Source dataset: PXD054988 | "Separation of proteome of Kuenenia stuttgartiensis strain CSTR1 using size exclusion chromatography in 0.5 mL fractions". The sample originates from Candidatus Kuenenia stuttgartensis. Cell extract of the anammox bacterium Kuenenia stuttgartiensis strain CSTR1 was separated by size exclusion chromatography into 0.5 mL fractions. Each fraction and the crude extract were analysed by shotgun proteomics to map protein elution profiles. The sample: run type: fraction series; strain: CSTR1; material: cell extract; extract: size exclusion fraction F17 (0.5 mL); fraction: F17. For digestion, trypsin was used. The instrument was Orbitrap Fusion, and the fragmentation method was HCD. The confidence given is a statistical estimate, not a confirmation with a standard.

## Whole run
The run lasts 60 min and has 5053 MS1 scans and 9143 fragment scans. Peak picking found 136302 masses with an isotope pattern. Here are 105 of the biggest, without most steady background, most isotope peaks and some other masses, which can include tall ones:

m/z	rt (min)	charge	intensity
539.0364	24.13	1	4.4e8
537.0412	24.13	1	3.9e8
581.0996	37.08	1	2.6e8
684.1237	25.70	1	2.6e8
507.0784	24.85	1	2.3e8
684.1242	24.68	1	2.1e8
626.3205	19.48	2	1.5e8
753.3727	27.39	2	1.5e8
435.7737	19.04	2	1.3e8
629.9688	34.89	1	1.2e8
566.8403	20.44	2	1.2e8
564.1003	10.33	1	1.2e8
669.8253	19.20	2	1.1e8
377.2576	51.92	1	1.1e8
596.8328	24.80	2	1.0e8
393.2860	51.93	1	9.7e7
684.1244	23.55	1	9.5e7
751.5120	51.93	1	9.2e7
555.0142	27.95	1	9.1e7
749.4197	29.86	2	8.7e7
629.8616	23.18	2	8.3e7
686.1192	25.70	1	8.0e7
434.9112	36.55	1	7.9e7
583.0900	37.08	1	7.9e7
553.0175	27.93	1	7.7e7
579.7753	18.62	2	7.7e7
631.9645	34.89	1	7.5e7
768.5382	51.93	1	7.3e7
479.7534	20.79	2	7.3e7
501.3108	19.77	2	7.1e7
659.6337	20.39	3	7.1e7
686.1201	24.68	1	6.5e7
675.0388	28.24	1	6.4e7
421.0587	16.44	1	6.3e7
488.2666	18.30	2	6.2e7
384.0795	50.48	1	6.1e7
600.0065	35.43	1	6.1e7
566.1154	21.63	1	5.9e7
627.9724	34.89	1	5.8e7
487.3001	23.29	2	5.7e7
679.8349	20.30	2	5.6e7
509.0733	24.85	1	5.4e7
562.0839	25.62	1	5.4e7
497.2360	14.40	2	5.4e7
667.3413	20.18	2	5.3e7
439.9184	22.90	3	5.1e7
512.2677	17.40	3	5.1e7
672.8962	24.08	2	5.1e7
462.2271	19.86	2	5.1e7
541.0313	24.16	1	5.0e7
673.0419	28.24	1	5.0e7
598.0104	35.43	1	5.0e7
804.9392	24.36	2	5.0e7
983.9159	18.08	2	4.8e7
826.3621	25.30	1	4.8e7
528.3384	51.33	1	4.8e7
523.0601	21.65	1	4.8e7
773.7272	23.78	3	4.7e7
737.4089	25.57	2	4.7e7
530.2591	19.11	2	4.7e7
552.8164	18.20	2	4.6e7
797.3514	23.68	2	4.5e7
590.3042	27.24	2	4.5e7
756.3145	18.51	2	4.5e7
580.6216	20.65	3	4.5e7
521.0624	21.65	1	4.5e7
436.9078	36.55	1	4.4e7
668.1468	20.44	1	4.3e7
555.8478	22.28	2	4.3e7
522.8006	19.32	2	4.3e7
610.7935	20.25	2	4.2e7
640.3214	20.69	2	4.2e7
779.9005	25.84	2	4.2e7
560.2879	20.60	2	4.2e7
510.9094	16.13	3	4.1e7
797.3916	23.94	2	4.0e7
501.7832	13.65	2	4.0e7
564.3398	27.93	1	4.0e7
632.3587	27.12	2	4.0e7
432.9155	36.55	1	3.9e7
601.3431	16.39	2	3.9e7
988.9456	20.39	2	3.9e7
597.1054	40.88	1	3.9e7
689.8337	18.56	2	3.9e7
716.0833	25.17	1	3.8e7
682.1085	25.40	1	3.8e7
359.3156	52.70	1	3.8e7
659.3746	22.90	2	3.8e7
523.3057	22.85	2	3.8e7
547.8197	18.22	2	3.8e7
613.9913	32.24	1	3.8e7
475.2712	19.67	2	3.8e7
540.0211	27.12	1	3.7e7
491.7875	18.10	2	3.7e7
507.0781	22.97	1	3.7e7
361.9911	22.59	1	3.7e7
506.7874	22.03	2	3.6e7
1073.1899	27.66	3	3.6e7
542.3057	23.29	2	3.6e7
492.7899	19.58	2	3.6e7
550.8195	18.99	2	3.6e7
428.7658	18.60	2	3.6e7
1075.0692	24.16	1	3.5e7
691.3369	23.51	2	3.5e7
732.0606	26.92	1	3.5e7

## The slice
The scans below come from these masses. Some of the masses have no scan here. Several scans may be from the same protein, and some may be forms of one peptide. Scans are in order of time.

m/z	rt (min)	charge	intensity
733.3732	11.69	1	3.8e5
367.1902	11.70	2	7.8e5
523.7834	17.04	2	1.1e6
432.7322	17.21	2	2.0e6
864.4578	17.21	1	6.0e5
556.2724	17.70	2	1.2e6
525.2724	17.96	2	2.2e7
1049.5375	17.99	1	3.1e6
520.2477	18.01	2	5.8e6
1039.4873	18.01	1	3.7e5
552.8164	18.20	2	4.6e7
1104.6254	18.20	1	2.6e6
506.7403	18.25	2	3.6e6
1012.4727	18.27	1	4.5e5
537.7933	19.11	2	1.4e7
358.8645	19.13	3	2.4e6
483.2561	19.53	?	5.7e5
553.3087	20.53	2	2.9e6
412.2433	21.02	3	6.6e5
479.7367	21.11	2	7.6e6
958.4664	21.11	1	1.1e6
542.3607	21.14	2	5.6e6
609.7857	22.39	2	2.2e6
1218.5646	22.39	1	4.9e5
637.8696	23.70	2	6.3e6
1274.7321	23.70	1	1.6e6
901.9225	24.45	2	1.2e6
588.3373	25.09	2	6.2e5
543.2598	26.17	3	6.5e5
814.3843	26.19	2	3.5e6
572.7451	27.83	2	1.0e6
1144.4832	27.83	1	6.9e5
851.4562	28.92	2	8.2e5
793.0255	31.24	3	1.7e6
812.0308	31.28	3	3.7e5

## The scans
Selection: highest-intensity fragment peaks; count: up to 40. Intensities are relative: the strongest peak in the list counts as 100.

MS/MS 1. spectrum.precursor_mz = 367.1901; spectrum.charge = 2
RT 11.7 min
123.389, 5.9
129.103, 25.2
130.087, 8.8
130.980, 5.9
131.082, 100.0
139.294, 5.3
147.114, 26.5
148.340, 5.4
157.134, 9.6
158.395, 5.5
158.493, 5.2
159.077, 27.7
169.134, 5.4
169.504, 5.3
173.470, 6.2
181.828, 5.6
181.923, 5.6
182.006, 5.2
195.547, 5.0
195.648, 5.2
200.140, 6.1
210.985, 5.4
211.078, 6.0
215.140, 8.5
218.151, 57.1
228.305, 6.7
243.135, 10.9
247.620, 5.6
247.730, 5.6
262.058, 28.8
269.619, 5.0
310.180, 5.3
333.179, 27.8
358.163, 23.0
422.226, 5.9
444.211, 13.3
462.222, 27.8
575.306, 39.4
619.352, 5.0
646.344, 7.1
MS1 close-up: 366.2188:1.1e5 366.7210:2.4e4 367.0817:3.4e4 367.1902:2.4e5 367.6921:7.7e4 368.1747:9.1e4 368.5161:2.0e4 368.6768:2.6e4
Call: SALEDAK (prob. 0.98)
Fragment matches:
a2: 131.082
y2: 218.151
y5: 575.306
y3: 333.179
y4: 462.222
b2: 159.077
y1: 147.114
y1-H2O: 129.103
internal LED: 358.163
y4-H2O: 444.211
internal LE: 243.135
y1-NH3: 130.087
internal LE-CO: 215.140
y6: 646.344
y2-H2O: 200.140

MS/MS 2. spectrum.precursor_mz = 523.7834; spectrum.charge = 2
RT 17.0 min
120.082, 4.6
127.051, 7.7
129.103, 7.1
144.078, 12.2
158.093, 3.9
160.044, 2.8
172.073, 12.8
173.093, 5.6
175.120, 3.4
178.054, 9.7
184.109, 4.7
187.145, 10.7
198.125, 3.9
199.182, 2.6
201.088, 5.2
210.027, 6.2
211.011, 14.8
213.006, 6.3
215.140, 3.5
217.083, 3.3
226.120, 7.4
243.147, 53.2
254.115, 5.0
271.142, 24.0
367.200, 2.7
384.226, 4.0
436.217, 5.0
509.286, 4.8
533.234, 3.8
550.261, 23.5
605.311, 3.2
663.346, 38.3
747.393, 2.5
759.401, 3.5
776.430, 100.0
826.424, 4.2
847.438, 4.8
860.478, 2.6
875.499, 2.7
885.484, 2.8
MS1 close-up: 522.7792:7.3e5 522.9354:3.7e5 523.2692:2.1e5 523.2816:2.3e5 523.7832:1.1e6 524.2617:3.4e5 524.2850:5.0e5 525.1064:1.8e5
Call: [Carbamidomethyl]-NVLINSSSR (prob. 0.85)
Fragment matches:
y7: 776.430
a2: 243.147
y6: 663.346
b2: 271.142
y5: 550.261
b1: 172.073
a1: 144.078
b2-NH3: 254.115
y4: 436.217
b3: 384.226
y1-NH3: 158.093
y5-NH3: 533.234
y7-NH3: 759.401
y1: 175.120
b3-NH3: 367.200
y8: 875.499

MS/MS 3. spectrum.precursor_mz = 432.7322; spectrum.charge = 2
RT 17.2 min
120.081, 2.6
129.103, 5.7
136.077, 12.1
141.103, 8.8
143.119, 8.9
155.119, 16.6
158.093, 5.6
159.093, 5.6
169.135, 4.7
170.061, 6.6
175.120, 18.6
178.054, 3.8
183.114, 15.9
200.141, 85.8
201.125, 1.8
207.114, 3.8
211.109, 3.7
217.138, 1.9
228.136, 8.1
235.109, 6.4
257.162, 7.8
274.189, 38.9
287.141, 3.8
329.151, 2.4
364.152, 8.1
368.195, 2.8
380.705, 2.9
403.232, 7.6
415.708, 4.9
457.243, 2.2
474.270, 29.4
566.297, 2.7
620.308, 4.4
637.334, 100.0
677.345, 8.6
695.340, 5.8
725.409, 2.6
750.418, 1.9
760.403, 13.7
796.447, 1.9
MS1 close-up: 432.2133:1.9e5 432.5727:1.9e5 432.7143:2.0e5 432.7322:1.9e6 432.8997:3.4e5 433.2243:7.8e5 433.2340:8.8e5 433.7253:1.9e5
Call: NIYAEVR (prob. 0.99)
Fragment matches:
y5: 637.334
a2: 200.141
y2: 274.189
y4: 474.270
y1: 175.120
immonium Y: 136.077
internal YAE: 364.152
b2: 228.136
y2-NH3: 257.162
y3: 403.232
internal YA: 235.109
y1-NH3: 158.093
y5-NH3: 620.308
internal YA-CO: 207.114
b2-NH3: 211.109
y4-NH3: 457.243
y6: 750.418

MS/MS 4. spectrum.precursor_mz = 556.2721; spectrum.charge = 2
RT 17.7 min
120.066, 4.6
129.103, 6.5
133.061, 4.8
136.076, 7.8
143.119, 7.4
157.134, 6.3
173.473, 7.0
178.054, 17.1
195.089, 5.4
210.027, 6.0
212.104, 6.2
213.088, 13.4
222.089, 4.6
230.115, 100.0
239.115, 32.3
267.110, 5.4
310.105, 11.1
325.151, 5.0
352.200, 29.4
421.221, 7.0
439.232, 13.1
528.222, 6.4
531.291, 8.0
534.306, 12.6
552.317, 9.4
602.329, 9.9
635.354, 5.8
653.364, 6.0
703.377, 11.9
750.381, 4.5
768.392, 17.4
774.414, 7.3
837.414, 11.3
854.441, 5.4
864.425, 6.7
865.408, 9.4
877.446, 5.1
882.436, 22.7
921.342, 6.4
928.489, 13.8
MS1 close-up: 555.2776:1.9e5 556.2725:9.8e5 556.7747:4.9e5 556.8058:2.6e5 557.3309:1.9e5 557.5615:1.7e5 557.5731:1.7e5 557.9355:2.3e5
Call: THLSLTDNPN (prob. 0.99)
Fragment matches:
y2: 230.115
b2: 239.115
b3: 352.200
b8: 882.436
b7: 768.392
y2-NH3: 213.088
b4: 439.232
b5-H2O: 534.306
b8-NH3: 865.408
b5: 552.317
b4-H2O: 421.221
b8-H2O: 864.425
y2-H2O: 212.104
b6: 653.364
b6-H2O: 635.354
a8: 854.441
y1: 133.061
b7-H2O: 750.381

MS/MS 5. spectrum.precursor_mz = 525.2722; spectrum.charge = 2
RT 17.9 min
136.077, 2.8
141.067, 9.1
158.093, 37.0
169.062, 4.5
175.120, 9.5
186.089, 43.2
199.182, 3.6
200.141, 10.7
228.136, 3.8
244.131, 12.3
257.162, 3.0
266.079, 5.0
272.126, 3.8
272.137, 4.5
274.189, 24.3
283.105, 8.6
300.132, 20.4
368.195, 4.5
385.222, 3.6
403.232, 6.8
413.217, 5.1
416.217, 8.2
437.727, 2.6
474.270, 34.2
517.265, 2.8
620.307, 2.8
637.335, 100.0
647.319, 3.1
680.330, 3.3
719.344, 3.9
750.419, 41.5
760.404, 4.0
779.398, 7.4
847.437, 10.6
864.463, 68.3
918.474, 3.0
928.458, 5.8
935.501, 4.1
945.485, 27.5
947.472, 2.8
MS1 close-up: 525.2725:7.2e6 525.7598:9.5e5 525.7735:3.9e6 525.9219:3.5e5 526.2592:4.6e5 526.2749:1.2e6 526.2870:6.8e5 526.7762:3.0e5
Relative to scan 3, this peptide measures about 185.08 Da heavier. The peaks in common include that scan's y1, y2, y3, y4, y5 and y6. Moved by the same mass: that scan's b2 to 413.217 (b4 here).
Call: NANIYAEVR (prob. 0.99)
Fragment matches:
y5: 637.335
y7: 864.463
b2: 186.089
y6: 750.419
a2: 158.093
y4: 474.270
y2: 274.189
b3: 300.132
internal NI-CO: 200.141
y7-NH3: 847.437
y1: 175.120
b3-NH3: 283.105
y3: 403.232
b4: 413.217
b2-NH3: 169.062
a3: 272.137
y8: 935.501
internal NI: 228.136
y3-H2O: 385.222
b6: 647.319
y2-NH3: 257.162
y8-NH3: 918.474
immonium Y: 136.077
y5-NH3: 620.307

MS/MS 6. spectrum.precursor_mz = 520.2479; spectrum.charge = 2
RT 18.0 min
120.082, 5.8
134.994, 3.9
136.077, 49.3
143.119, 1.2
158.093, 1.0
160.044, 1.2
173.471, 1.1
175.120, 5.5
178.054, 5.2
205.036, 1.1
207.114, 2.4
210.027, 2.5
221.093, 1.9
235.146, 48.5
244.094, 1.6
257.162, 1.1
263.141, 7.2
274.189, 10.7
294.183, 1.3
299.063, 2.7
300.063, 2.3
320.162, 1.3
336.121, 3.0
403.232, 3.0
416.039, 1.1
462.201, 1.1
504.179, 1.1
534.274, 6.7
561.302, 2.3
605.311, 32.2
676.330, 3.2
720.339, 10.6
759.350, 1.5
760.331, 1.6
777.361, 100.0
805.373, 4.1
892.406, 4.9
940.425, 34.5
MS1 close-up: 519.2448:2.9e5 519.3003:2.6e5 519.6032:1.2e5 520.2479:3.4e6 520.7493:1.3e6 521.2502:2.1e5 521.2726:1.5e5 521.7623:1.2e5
Call: VYGDAMEVR (prob. 0.99)
Fragment matches:
y7: 777.361
immonium Y: 136.077
a2: 235.146
y8: 940.425
y5: 605.311
y2: 274.189
y6: 720.339
b2: 263.141
y4: 534.274
y1: 175.120
internal YGD: 336.121
y3: 403.232
internal YG: 221.093
internal GDA: 244.094
y7-NH3: 760.331
y7-H2O: 759.350
b3: 320.162
y2-NH3: 257.162
y8-NH3^2: 462.201
y1-NH3: 158.093

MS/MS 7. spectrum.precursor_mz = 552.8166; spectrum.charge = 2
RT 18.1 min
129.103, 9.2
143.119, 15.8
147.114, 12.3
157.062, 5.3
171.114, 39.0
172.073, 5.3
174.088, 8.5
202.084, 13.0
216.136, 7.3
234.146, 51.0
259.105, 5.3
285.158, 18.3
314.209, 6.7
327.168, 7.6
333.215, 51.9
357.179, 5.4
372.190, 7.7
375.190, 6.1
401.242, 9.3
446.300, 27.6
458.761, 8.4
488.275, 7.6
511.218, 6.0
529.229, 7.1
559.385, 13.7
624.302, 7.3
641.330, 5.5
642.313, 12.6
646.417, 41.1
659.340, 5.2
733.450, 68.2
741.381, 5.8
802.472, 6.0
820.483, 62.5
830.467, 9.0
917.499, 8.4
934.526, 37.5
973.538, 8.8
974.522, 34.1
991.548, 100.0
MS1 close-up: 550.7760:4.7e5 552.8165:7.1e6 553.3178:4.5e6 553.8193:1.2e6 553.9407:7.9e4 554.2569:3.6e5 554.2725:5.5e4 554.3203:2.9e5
Call: LGNSSSLIVSK (prob. 0.99)
Fragment matches:
y10: 991.548
y7: 733.450
y8: 820.483
y3: 333.215
y2: 234.146
y6: 646.417
b2: 171.114
y9: 934.526
y10-NH3: 974.522
y4: 446.300
b3: 285.158
a2: 143.119
y5: 559.385
internal NS: 202.084
b7-NH3: 642.313
y1: 147.114
internal SSLI: 401.242
y1-H2O: 129.103
y10-H2O: 973.538
internal NS-CO: 174.088
y9-H2O^2: 458.761
y9-NH3: 917.499
b4: 372.190
y2-H2O: 216.136
b6-NH3: 529.229
internal SLI: 314.209
internal SSSL: 375.190
y8-H2O: 802.472
b7-H2O: 641.330
internal GN: 172.073
internal GNS: 259.105
b7: 659.340

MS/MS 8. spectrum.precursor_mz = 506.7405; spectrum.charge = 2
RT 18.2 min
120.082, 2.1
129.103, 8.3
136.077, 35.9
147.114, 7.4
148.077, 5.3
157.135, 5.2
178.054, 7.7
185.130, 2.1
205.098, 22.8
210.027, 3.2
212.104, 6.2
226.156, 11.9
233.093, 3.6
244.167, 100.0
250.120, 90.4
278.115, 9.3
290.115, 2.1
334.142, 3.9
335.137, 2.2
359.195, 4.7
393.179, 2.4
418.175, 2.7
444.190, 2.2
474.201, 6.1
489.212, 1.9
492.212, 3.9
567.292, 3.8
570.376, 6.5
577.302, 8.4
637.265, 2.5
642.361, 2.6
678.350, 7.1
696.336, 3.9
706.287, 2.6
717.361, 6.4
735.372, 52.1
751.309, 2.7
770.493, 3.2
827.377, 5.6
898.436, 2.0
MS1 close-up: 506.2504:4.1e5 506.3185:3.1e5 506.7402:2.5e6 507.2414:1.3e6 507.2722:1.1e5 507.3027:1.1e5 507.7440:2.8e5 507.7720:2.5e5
Call: [Carbamidomethyl]-GYGTAFDPK (prob. 0.85)
Fragment matches:
y2: 244.167
a2: 250.120
y7: 735.372
immonium Y: 136.077
y2-H2O: 226.156
b2: 278.115
y5: 577.302
y1-H2O: 129.103
y1: 147.114
y6: 678.350
y7-H2O: 717.361
y3: 359.195
internal AFD: 334.142
b4-H2O: 418.175
b7-H2O: 751.309
internal YGTA: 393.179
b3: 335.137
immonium F: 120.082
y8: 898.436
b5-H2O: 489.212

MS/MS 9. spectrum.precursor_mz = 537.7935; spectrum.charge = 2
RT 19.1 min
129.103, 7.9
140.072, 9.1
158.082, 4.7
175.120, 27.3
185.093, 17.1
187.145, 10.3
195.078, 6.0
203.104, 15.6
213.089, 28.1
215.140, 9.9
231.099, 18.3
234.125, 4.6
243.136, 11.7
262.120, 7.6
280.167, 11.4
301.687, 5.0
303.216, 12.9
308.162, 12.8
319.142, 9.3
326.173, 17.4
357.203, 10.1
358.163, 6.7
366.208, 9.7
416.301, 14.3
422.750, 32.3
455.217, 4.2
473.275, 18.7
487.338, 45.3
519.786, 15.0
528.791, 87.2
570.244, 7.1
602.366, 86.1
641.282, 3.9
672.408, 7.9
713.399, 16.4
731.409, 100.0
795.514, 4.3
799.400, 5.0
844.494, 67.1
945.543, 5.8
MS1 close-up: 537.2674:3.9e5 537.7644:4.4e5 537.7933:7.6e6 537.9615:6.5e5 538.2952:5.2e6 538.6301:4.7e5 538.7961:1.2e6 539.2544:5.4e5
Call: ETLEDALKR (prob. 0.99)
Fragment matches:
y6: 731.409
precursor-H2O^2: 528.791
y5: 602.366
y7: 844.494
y4: 487.338
y7^2: 422.750
b2-H2O: 213.089
y1: 175.120
y8^2: 473.275
b2: 231.099
b3-H2O: 326.173
y6-H2O: 713.399
a2: 203.104
y3: 416.301
y2: 303.216
internal LE: 243.136
internal TL-CO: 187.145
y6-H2O^2: 357.203
internal TL: 215.140
y6^2: 366.208
b5-H2O: 570.244
internal LED: 358.163
y8: 945.543
y5^2: 301.687
b4-H2O: 455.217
b6-H2O: 641.282

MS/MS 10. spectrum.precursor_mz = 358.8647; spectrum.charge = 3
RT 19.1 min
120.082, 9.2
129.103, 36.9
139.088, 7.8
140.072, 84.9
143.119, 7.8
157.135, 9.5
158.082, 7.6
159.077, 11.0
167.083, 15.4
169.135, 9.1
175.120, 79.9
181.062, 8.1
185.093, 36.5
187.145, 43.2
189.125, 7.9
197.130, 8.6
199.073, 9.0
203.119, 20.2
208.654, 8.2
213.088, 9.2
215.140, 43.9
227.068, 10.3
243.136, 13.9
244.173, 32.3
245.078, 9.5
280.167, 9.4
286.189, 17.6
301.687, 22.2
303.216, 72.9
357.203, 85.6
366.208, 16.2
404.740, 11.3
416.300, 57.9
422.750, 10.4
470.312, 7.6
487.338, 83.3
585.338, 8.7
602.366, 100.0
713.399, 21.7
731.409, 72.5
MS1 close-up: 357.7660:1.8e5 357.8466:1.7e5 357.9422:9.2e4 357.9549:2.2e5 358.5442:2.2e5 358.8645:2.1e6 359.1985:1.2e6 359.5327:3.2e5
The same neutral mass as scan 9, in a different charge state and at about the same time. The peaks in common include that scan's y2, y3, y4, y5, y5^2, y6, y6^2 and y7^2.
Call: ETLEDALKR (prob. 0.99)
Fragment matches:
y5: 602.366
y6-H2O^2: 357.203
y4: 487.338
y1: 175.120
y2: 303.216
y6: 731.409
y3: 416.300
internal TL: 215.140
internal TL-CO: 187.145
y4^2: 244.173
y5^2: 301.687
y6-H2O: 713.399
y2-NH3: 286.189
y6^2: 366.208
internal LE: 243.136
y7^2: 422.750
internal ED-H2O: 227.068
internal ED: 245.078
b2-H2O: 213.088
y5-NH3: 585.338
internal TL-H2O: 197.130
y3^2: 208.654
y4-NH3: 470.312

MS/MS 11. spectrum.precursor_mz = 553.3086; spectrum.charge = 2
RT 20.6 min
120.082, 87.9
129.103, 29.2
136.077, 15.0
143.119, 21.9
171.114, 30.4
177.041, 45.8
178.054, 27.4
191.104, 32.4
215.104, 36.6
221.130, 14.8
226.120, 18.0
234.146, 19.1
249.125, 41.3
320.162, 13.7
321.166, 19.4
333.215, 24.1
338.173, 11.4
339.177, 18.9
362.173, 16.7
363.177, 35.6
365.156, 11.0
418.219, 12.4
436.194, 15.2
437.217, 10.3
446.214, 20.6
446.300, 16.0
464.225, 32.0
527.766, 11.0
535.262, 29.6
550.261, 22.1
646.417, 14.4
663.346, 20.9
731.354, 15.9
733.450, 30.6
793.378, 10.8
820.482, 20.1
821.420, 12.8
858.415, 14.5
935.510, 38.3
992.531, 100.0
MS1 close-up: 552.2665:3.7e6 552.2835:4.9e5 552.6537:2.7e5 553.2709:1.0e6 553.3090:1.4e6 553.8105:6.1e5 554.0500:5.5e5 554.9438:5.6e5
Relative to scan 7, the neutral mass is about 0.98 Da heavier. Shared peaks include scan 7's b2, y2, y3, y4, y6, y7 and y8. Moved by the same mass: that scan's y9 to 935.510, y10 to 992.531.
Call: LGN[Deamidated]SSSLIVSK (prob. 0.99)
Fragment matches:
y10: 992.531
y9: 935.510
y7: 733.450
b2: 171.114
y1-H2O: 129.103
y3: 333.215
a2: 143.119
y8: 820.482
y2: 234.146
y4: 446.300
y6: 646.417

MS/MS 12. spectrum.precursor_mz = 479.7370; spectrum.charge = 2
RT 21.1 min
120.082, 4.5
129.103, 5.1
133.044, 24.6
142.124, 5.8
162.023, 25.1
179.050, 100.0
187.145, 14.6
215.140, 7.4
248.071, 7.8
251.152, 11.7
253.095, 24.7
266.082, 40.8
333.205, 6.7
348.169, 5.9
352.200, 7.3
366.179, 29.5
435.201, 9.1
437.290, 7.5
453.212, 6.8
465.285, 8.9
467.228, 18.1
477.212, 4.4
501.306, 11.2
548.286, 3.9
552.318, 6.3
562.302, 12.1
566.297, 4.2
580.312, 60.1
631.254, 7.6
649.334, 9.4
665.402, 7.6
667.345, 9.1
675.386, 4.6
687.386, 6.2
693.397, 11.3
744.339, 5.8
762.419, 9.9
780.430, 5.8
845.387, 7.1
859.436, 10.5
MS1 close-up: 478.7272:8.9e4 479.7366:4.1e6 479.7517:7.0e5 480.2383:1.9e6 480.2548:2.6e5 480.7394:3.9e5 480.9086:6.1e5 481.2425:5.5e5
Call: LTLHDISC[Carbamidomethyl] (prob. 0.99)
Fragment matches:
y1: 179.050
b5: 580.312
y2: 266.082
internal LHD: 366.179
internal HD: 253.095
immonium C(cam): 133.044
internal TLHD: 467.228
a2: 187.145
b5-H2O: 562.302
internal LH: 251.152
b6: 693.397
b7-H2O: 762.419
b4: 465.285
y2-H2O: 248.071
y5: 631.254
a6: 665.402
a4: 437.290
b2: 215.140
internal TLH: 352.200
y7: 845.387
internal HDIS: 453.212
a5: 552.318
b7: 780.430
y6: 744.339
b6-H2O: 675.386

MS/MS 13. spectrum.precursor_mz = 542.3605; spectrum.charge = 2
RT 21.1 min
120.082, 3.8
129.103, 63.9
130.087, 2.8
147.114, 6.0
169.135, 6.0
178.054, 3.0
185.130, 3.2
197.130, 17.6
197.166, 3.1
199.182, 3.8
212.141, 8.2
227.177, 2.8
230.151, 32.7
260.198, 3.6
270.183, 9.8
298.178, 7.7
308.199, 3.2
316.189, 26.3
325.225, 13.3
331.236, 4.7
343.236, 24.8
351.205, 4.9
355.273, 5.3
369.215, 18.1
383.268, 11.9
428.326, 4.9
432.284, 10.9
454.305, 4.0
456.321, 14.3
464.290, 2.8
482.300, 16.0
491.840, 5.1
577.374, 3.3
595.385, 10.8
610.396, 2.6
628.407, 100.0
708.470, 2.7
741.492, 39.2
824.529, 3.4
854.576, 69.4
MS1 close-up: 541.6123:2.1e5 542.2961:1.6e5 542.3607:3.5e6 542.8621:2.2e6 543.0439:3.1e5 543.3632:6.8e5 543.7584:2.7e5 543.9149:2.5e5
Call: TKLIPVTAIK (prob. 0.99)
Fragment matches:
y6: 628.407
y8: 854.576
y1-H2O: 129.103
y7: 741.492
b2: 230.151
b3: 343.236
internal PVTA: 369.215
internal PV: 197.130
internal PVTAI: 482.300
b4: 456.321
b3-H2O: 325.225
y4: 432.284
b2-H2O: 212.141
internal PVT: 298.178
y1: 147.114
internal PV-CO: 169.135
internal KLI: 355.273
y9^2: 491.840
a4: 428.326
y3: 331.236
internal LI-CO: 199.182
y2: 260.198
b8: 824.529
internal AI: 185.130
y1-NH3: 130.087
internal LI: 227.177
y6-H2O: 610.396

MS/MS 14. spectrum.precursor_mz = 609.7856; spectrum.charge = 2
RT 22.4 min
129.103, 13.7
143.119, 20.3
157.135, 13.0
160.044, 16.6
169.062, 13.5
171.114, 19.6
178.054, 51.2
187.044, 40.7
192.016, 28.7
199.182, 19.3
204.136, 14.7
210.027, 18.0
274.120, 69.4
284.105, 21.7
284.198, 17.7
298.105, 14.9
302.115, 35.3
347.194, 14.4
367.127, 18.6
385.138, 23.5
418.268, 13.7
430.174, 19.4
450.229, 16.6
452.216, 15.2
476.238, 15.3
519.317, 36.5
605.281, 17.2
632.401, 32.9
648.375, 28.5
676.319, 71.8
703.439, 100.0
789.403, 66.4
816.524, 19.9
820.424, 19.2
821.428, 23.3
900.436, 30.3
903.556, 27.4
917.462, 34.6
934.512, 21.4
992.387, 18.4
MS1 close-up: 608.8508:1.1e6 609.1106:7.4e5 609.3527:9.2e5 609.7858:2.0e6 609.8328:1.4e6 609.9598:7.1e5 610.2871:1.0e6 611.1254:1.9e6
Call: DWQIAEEAEK (prob. 0.99)
Fragment matches:
y6: 676.319
a2: 274.120
y7: 789.403
b2: 302.115
y8: 917.462
y8-NH3: 900.436
b2-H2O: 284.105
b3: 430.174
y5: 605.281
y8-H2O^2: 450.229
y4: 476.238
y3: 347.194
y1-H2O: 129.103

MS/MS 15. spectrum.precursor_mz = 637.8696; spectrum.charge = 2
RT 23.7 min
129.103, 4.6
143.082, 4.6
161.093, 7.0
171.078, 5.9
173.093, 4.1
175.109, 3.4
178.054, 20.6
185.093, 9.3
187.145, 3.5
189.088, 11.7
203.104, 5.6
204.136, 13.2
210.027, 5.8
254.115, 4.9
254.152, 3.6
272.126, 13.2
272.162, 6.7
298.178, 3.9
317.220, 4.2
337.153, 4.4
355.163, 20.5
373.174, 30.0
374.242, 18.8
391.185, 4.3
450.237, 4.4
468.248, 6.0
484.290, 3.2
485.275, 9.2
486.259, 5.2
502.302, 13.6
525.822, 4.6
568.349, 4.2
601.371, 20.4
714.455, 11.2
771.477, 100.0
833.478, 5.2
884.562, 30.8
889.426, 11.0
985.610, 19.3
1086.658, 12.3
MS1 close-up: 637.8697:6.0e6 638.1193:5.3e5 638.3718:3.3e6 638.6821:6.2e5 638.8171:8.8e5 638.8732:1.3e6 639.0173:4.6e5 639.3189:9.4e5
Call: STTTIGLVQGLGK (prob. 0.99)
Fragment matches:
y8: 771.477
y9: 884.562
b4-H2O: 373.174
y6: 601.371
y10: 985.610
y4: 374.242
y5: 502.302
b3-H2O: 272.126
y2: 204.136
y11: 1086.658
b2: 189.088
y7: 714.455
internal TT-H2O: 185.093
y5-NH3: 485.275
a2: 161.093
internal TIG: 272.162
b2-H2O: 171.078
internal TT: 203.104
b5-H2O: 486.259
y1-H2O: 129.103
b4: 391.185
y3: 317.220
internal TIG-H2O: 254.152
internal TT-CO: 175.109

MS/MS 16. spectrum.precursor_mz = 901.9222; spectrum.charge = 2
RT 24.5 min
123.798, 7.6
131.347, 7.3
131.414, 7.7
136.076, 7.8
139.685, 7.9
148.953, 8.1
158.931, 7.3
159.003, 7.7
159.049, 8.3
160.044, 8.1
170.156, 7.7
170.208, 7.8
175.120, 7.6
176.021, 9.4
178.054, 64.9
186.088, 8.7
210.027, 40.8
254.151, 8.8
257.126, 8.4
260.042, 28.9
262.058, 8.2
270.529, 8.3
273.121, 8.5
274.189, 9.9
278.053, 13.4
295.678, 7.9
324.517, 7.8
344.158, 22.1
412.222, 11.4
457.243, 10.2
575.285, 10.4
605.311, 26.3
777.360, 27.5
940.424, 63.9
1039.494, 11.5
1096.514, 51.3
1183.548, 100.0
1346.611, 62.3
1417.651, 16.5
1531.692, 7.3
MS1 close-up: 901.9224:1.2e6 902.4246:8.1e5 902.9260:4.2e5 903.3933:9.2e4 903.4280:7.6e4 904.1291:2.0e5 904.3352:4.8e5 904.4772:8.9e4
Against scan 6, this peptide measures about 763.35 Da heavier. Shared peaks include that scan's y1, y2, y5, y7 and y8.
Call: ISANAYSGVYGDAMEVR (prob. 0.99)
Fragment matches:
y11: 1183.548
y8: 940.424
y12: 1346.611
y10: 1096.514
y7: 777.360
y5: 605.311
internal SANA: 344.158
y13: 1417.651
y9: 1039.494
b5: 457.243
y2: 274.189
b3-H2O: 254.151
internal AN: 186.088
internal SAN: 273.121
internal ANA: 257.126
immonium Y: 136.076
y1: 175.120
y14: 1531.692

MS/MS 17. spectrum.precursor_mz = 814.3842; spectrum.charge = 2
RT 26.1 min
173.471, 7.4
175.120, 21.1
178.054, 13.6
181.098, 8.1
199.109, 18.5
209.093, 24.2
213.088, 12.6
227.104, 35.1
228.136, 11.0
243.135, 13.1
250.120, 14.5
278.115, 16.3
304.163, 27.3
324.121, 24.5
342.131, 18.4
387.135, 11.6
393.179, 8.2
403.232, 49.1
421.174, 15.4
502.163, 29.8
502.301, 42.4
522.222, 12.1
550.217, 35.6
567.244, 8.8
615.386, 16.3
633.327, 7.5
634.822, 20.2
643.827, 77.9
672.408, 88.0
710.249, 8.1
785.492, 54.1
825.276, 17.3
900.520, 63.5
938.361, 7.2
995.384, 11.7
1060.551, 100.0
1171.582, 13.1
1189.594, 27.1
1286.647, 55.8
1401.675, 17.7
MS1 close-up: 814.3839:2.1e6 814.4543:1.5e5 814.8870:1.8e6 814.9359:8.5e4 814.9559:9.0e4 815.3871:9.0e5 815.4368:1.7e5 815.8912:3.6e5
Call: EPDPEC[Carbamidomethyl]DLGLVVER (prob. 0.99)
Fragment matches:
y9: 1060.551
y6: 672.408
y11^2: 643.827
y8: 900.520
y11: 1286.647
y7: 785.492
y3: 403.232
y4: 502.301
b5-H2O: 550.217
b2: 227.104
internal DPEC[Carbamidomethyl]: 502.163
y2: 304.163
y10: 1189.594
b3-H2O: 324.121
b2-H2O: 209.093
y1: 175.120
y11-H2O^2: 634.822
a2: 199.109
b3: 342.131
y12: 1401.675
b7-H2O: 825.276
y5: 615.386
b4-H2O: 421.174
y10-H2O: 1171.582
internal PD: 213.088
b9-H2O: 995.384
internal PEC[Carbamidomethyl]: 387.135
b6-H2O: 710.249
b8-H2O: 938.361

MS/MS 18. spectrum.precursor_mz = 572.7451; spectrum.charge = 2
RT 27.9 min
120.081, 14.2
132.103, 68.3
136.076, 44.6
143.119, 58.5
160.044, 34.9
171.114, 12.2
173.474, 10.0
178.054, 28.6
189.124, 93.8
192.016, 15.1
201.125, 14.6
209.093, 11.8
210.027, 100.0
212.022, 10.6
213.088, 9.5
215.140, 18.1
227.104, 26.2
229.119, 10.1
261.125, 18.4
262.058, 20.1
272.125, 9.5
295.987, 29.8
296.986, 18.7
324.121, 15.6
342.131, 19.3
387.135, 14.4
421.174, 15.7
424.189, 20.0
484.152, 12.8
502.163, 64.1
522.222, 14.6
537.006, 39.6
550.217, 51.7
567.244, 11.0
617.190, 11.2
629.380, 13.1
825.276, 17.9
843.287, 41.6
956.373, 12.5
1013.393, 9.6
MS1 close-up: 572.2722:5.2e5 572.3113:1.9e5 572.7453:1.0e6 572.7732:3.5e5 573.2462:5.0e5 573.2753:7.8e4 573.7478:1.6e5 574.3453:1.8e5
Relative to scan 17, the neutral mass is about 483.28 Da lighter. Recurring here: that scan's b2 and b3. Moved by the same mass: that scan's y5 to 132.103 (y1 here), y6 to 189.124 (y2 here).
Call: EPDPEC[Carbamidomethyl]DLGL (prob. 0.99)
Fragment matches:
y2: 189.124
y1: 132.103
internal DPEC[Carbamidomethyl]: 502.163
b5-H2O: 550.217
b7: 843.287
b2: 227.104
b3: 342.131
b7-H2O: 825.276
b4-H2O: 421.174
b3-H2O: 324.121
internal PEC[Carbamidomethyl]: 387.135
b8: 956.373
y2-H2O: 171.114
b2-H2O: 209.093
b9: 1013.393

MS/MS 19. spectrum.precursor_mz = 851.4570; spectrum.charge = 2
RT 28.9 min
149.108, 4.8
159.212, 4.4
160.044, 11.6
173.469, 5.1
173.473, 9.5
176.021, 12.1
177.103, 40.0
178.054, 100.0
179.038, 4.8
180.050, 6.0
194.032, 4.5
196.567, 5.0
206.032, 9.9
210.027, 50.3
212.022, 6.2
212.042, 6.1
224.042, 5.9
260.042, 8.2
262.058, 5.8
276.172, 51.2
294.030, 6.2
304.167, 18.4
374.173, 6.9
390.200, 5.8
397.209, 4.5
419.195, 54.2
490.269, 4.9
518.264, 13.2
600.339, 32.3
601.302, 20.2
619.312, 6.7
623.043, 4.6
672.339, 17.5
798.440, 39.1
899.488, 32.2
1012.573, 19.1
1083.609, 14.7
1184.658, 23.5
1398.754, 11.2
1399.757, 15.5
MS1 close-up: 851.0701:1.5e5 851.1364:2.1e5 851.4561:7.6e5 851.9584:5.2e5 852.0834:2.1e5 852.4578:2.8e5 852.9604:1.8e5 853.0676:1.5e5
Call: [Carbamidomethyl]-FVDVTAITPTPLGEGK (prob. 0.70)
Fragment matches:
b3: 419.195
a2: 276.172
a1: 177.103
y8: 798.440
y6: 600.339
y9: 899.488
y12: 1184.658
b5-H2O: 601.302
y10: 1012.573
b2: 304.167
b6-H2O: 672.339
y14+i: 1399.757
y11: 1083.609
b4: 518.264
y14: 1398.754
b5: 619.312
y4: 390.200
a4: 490.269
internal TPTP: 397.209

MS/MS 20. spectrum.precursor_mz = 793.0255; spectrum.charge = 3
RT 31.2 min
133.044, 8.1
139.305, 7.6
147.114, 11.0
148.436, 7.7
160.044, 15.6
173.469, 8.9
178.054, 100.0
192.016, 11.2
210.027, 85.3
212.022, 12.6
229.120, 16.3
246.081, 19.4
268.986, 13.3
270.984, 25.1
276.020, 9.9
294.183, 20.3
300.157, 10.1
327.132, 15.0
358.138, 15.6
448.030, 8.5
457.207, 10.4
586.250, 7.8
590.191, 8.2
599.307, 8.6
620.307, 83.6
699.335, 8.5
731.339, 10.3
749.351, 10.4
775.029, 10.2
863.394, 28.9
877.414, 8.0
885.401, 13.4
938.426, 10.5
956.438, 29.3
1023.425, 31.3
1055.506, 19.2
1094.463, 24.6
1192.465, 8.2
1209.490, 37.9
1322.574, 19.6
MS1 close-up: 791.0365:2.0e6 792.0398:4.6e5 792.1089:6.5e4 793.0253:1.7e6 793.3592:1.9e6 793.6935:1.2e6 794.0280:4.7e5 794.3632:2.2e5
Call: GGDGAVELADAVIDAC[Carbamidomethyl]NEPNDFK (prob. 0.99)
Fragment matches:
y5: 620.307
y10: 1209.490
y8: 1023.425
b11: 956.438
y7: 863.394
y9: 1094.463
y2: 294.183
y11: 1322.574
b12: 1055.506
internal VE: 229.120
b5: 358.138
internal PND: 327.132
b10: 885.401
y1: 147.114
b11-H2O: 938.426
b6: 457.207
y6: 749.351
y6-H2O: 731.339
internal AVE: 300.157
b8: 699.335
y10-NH3: 1192.465
immonium C(cam): 133.044
b7: 586.250

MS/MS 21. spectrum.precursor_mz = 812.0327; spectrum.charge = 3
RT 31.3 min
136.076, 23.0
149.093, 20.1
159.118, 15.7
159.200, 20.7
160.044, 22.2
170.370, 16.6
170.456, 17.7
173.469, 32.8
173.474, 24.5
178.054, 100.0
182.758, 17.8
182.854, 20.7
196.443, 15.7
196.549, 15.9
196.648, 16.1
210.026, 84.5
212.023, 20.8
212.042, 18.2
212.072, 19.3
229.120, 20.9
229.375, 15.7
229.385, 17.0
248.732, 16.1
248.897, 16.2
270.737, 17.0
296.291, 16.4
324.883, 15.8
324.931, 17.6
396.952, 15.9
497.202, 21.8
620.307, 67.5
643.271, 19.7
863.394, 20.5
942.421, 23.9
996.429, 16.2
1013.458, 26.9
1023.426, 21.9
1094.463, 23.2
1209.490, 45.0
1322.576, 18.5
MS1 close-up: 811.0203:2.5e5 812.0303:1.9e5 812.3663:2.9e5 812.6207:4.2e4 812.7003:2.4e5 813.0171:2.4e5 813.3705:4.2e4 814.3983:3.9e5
Call: unknown

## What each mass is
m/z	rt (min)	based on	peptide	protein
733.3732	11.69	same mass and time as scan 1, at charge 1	SALEDAK	3-oxoacyl-(Acyl-carrier-protein) synthase, KASII (A0A6G7GPN6)
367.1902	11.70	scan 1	SALEDAK	3-oxoacyl-(Acyl-carrier-protein) synthase, KASII (A0A6G7GPN6)
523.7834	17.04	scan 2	[Carbamidomethyl]-NVLINSSSR	3-oxoacyl-(Acyl-carrier-protein) synthase, KASII (A0A6G7GPN6)
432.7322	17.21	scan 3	NIYAEVR	3-oxoacyl-(Acyl-carrier-protein) synthase, KASII (A0A6G7GPN6)
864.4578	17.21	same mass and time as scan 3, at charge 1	NIYAEVR	3-oxoacyl-(Acyl-carrier-protein) synthase, KASII (A0A6G7GPN6)
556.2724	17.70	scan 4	THLSLTDNPN	ftsH
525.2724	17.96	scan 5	NANIYAEVR	3-oxoacyl-(Acyl-carrier-protein) synthase, KASII (A0A6G7GPN6)
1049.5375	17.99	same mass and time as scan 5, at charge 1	NANIYAEVR	3-oxoacyl-(Acyl-carrier-protein) synthase, KASII (A0A6G7GPN6)
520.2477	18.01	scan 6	VYGDAMEVR	3-oxoacyl-(Acyl-carrier-protein) synthase, KASII (A0A6G7GPN6)
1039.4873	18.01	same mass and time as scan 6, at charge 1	VYGDAMEVR	3-oxoacyl-(Acyl-carrier-protein) synthase, KASII (A0A6G7GPN6)
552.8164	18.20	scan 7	LGNSSSLIVSK	3-oxoacyl-(Acyl-carrier-protein) synthase, KASII (A0A6G7GPN6)
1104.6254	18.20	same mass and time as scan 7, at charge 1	LGNSSSLIVSK	3-oxoacyl-(Acyl-carrier-protein) synthase, KASII (A0A6G7GPN6)
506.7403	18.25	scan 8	[Carbamidomethyl]-GYGTAFDPK	3-oxoacyl-(Acyl-carrier-protein) synthase, KASII (A0A6G7GPN6)
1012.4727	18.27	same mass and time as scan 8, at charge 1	[Carbamidomethyl]-GYGTAFDPK	3-oxoacyl-(Acyl-carrier-protein) synthase, KASII (A0A6G7GPN6)
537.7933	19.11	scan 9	ETLEDALKR	3-oxoacyl-(Acyl-carrier-protein) synthase, KASII (A0A6G7GPN6)
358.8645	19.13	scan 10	ETLEDALKR	3-oxoacyl-(Acyl-carrier-protein) synthase, KASII (A0A6G7GPN6)
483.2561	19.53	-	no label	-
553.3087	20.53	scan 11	LGN[Deamidated]SSSLIVSK	3-oxoacyl-(Acyl-carrier-protein) synthase, KASII (A0A6G7GPN6)
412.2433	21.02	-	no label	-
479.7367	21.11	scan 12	LTLHDISC[Carbamidomethyl]	3-oxoacyl-(Acyl-carrier-protein) synthase, KASII (A0A6G7GPN6)
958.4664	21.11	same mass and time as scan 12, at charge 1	LTLHDISC[Carbamidomethyl]	3-oxoacyl-(Acyl-carrier-protein) synthase, KASII (A0A6G7GPN6)
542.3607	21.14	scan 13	TKLIPVTAIK	3-oxoacyl-(Acyl-carrier-protein) synthase, KASII (A0A6G7GPN6)
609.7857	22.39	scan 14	DWQIAEEAEK	ftsH
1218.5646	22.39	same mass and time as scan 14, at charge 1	DWQIAEEAEK	ftsH
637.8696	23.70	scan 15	STTTIGLVQGLGK	ftsH
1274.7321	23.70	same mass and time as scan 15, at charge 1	STTTIGLVQGLGK	ftsH
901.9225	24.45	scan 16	ISANAYSGVYGDAMEVR	3-oxoacyl-(Acyl-carrier-protein) synthase, KASII (A0A6G7GPN6)
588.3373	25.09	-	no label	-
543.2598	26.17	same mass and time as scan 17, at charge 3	EPDPEC[Carbamidomethyl]DLGLVVER	3-oxoacyl-(Acyl-carrier-protein) synthase, KASII (A0A6G7GPN6)
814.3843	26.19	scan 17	EPDPEC[Carbamidomethyl]DLGLVVER	3-oxoacyl-(Acyl-carrier-protein) synthase, KASII (A0A6G7GPN6)
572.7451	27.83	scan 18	EPDPEC[Carbamidomethyl]DLGL	3-oxoacyl-(Acyl-carrier-protein) synthase, KASII (A0A6G7GPN6)
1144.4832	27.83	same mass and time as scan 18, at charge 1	EPDPEC[Carbamidomethyl]DLGL	3-oxoacyl-(Acyl-carrier-protein) synthase, KASII (A0A6G7GPN6)
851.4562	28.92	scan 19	[Carbamidomethyl]-FVDVTAITPTPLGEGK (uncertain)	ftsH, if the peptide is right
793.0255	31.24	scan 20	GGDGAVELADAVIDAC[Carbamidomethyl]NEPNDFK	ftsH
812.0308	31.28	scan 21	no label	-

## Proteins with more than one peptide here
- Scans 1, 2, 3, 5, 6, 7, 8, 9, 10, 11, 12, 13, 16, 17 and 18: 13 peptides of 3-oxoacyl-(Acyl-carrier-protein) synthase, KASII (KsCSTR_20960, A0A6G7GPN6, Kuenenia stuttgartiensis). These scans cover residues 241-267, 285-316, 326-335, 370-383 and 391-410 of its 412 residues.
- Scans 4, 14, 15 and 20: 4 peptides of Formate--tetrahydrofolate ligase (ftsH, Q1PUK7, Kuenenia stuttgartiensis). These scans cover residues 10-19, 81-93, 442-464 and 519-528 of its 587 residues. Scan 19 may belong here too.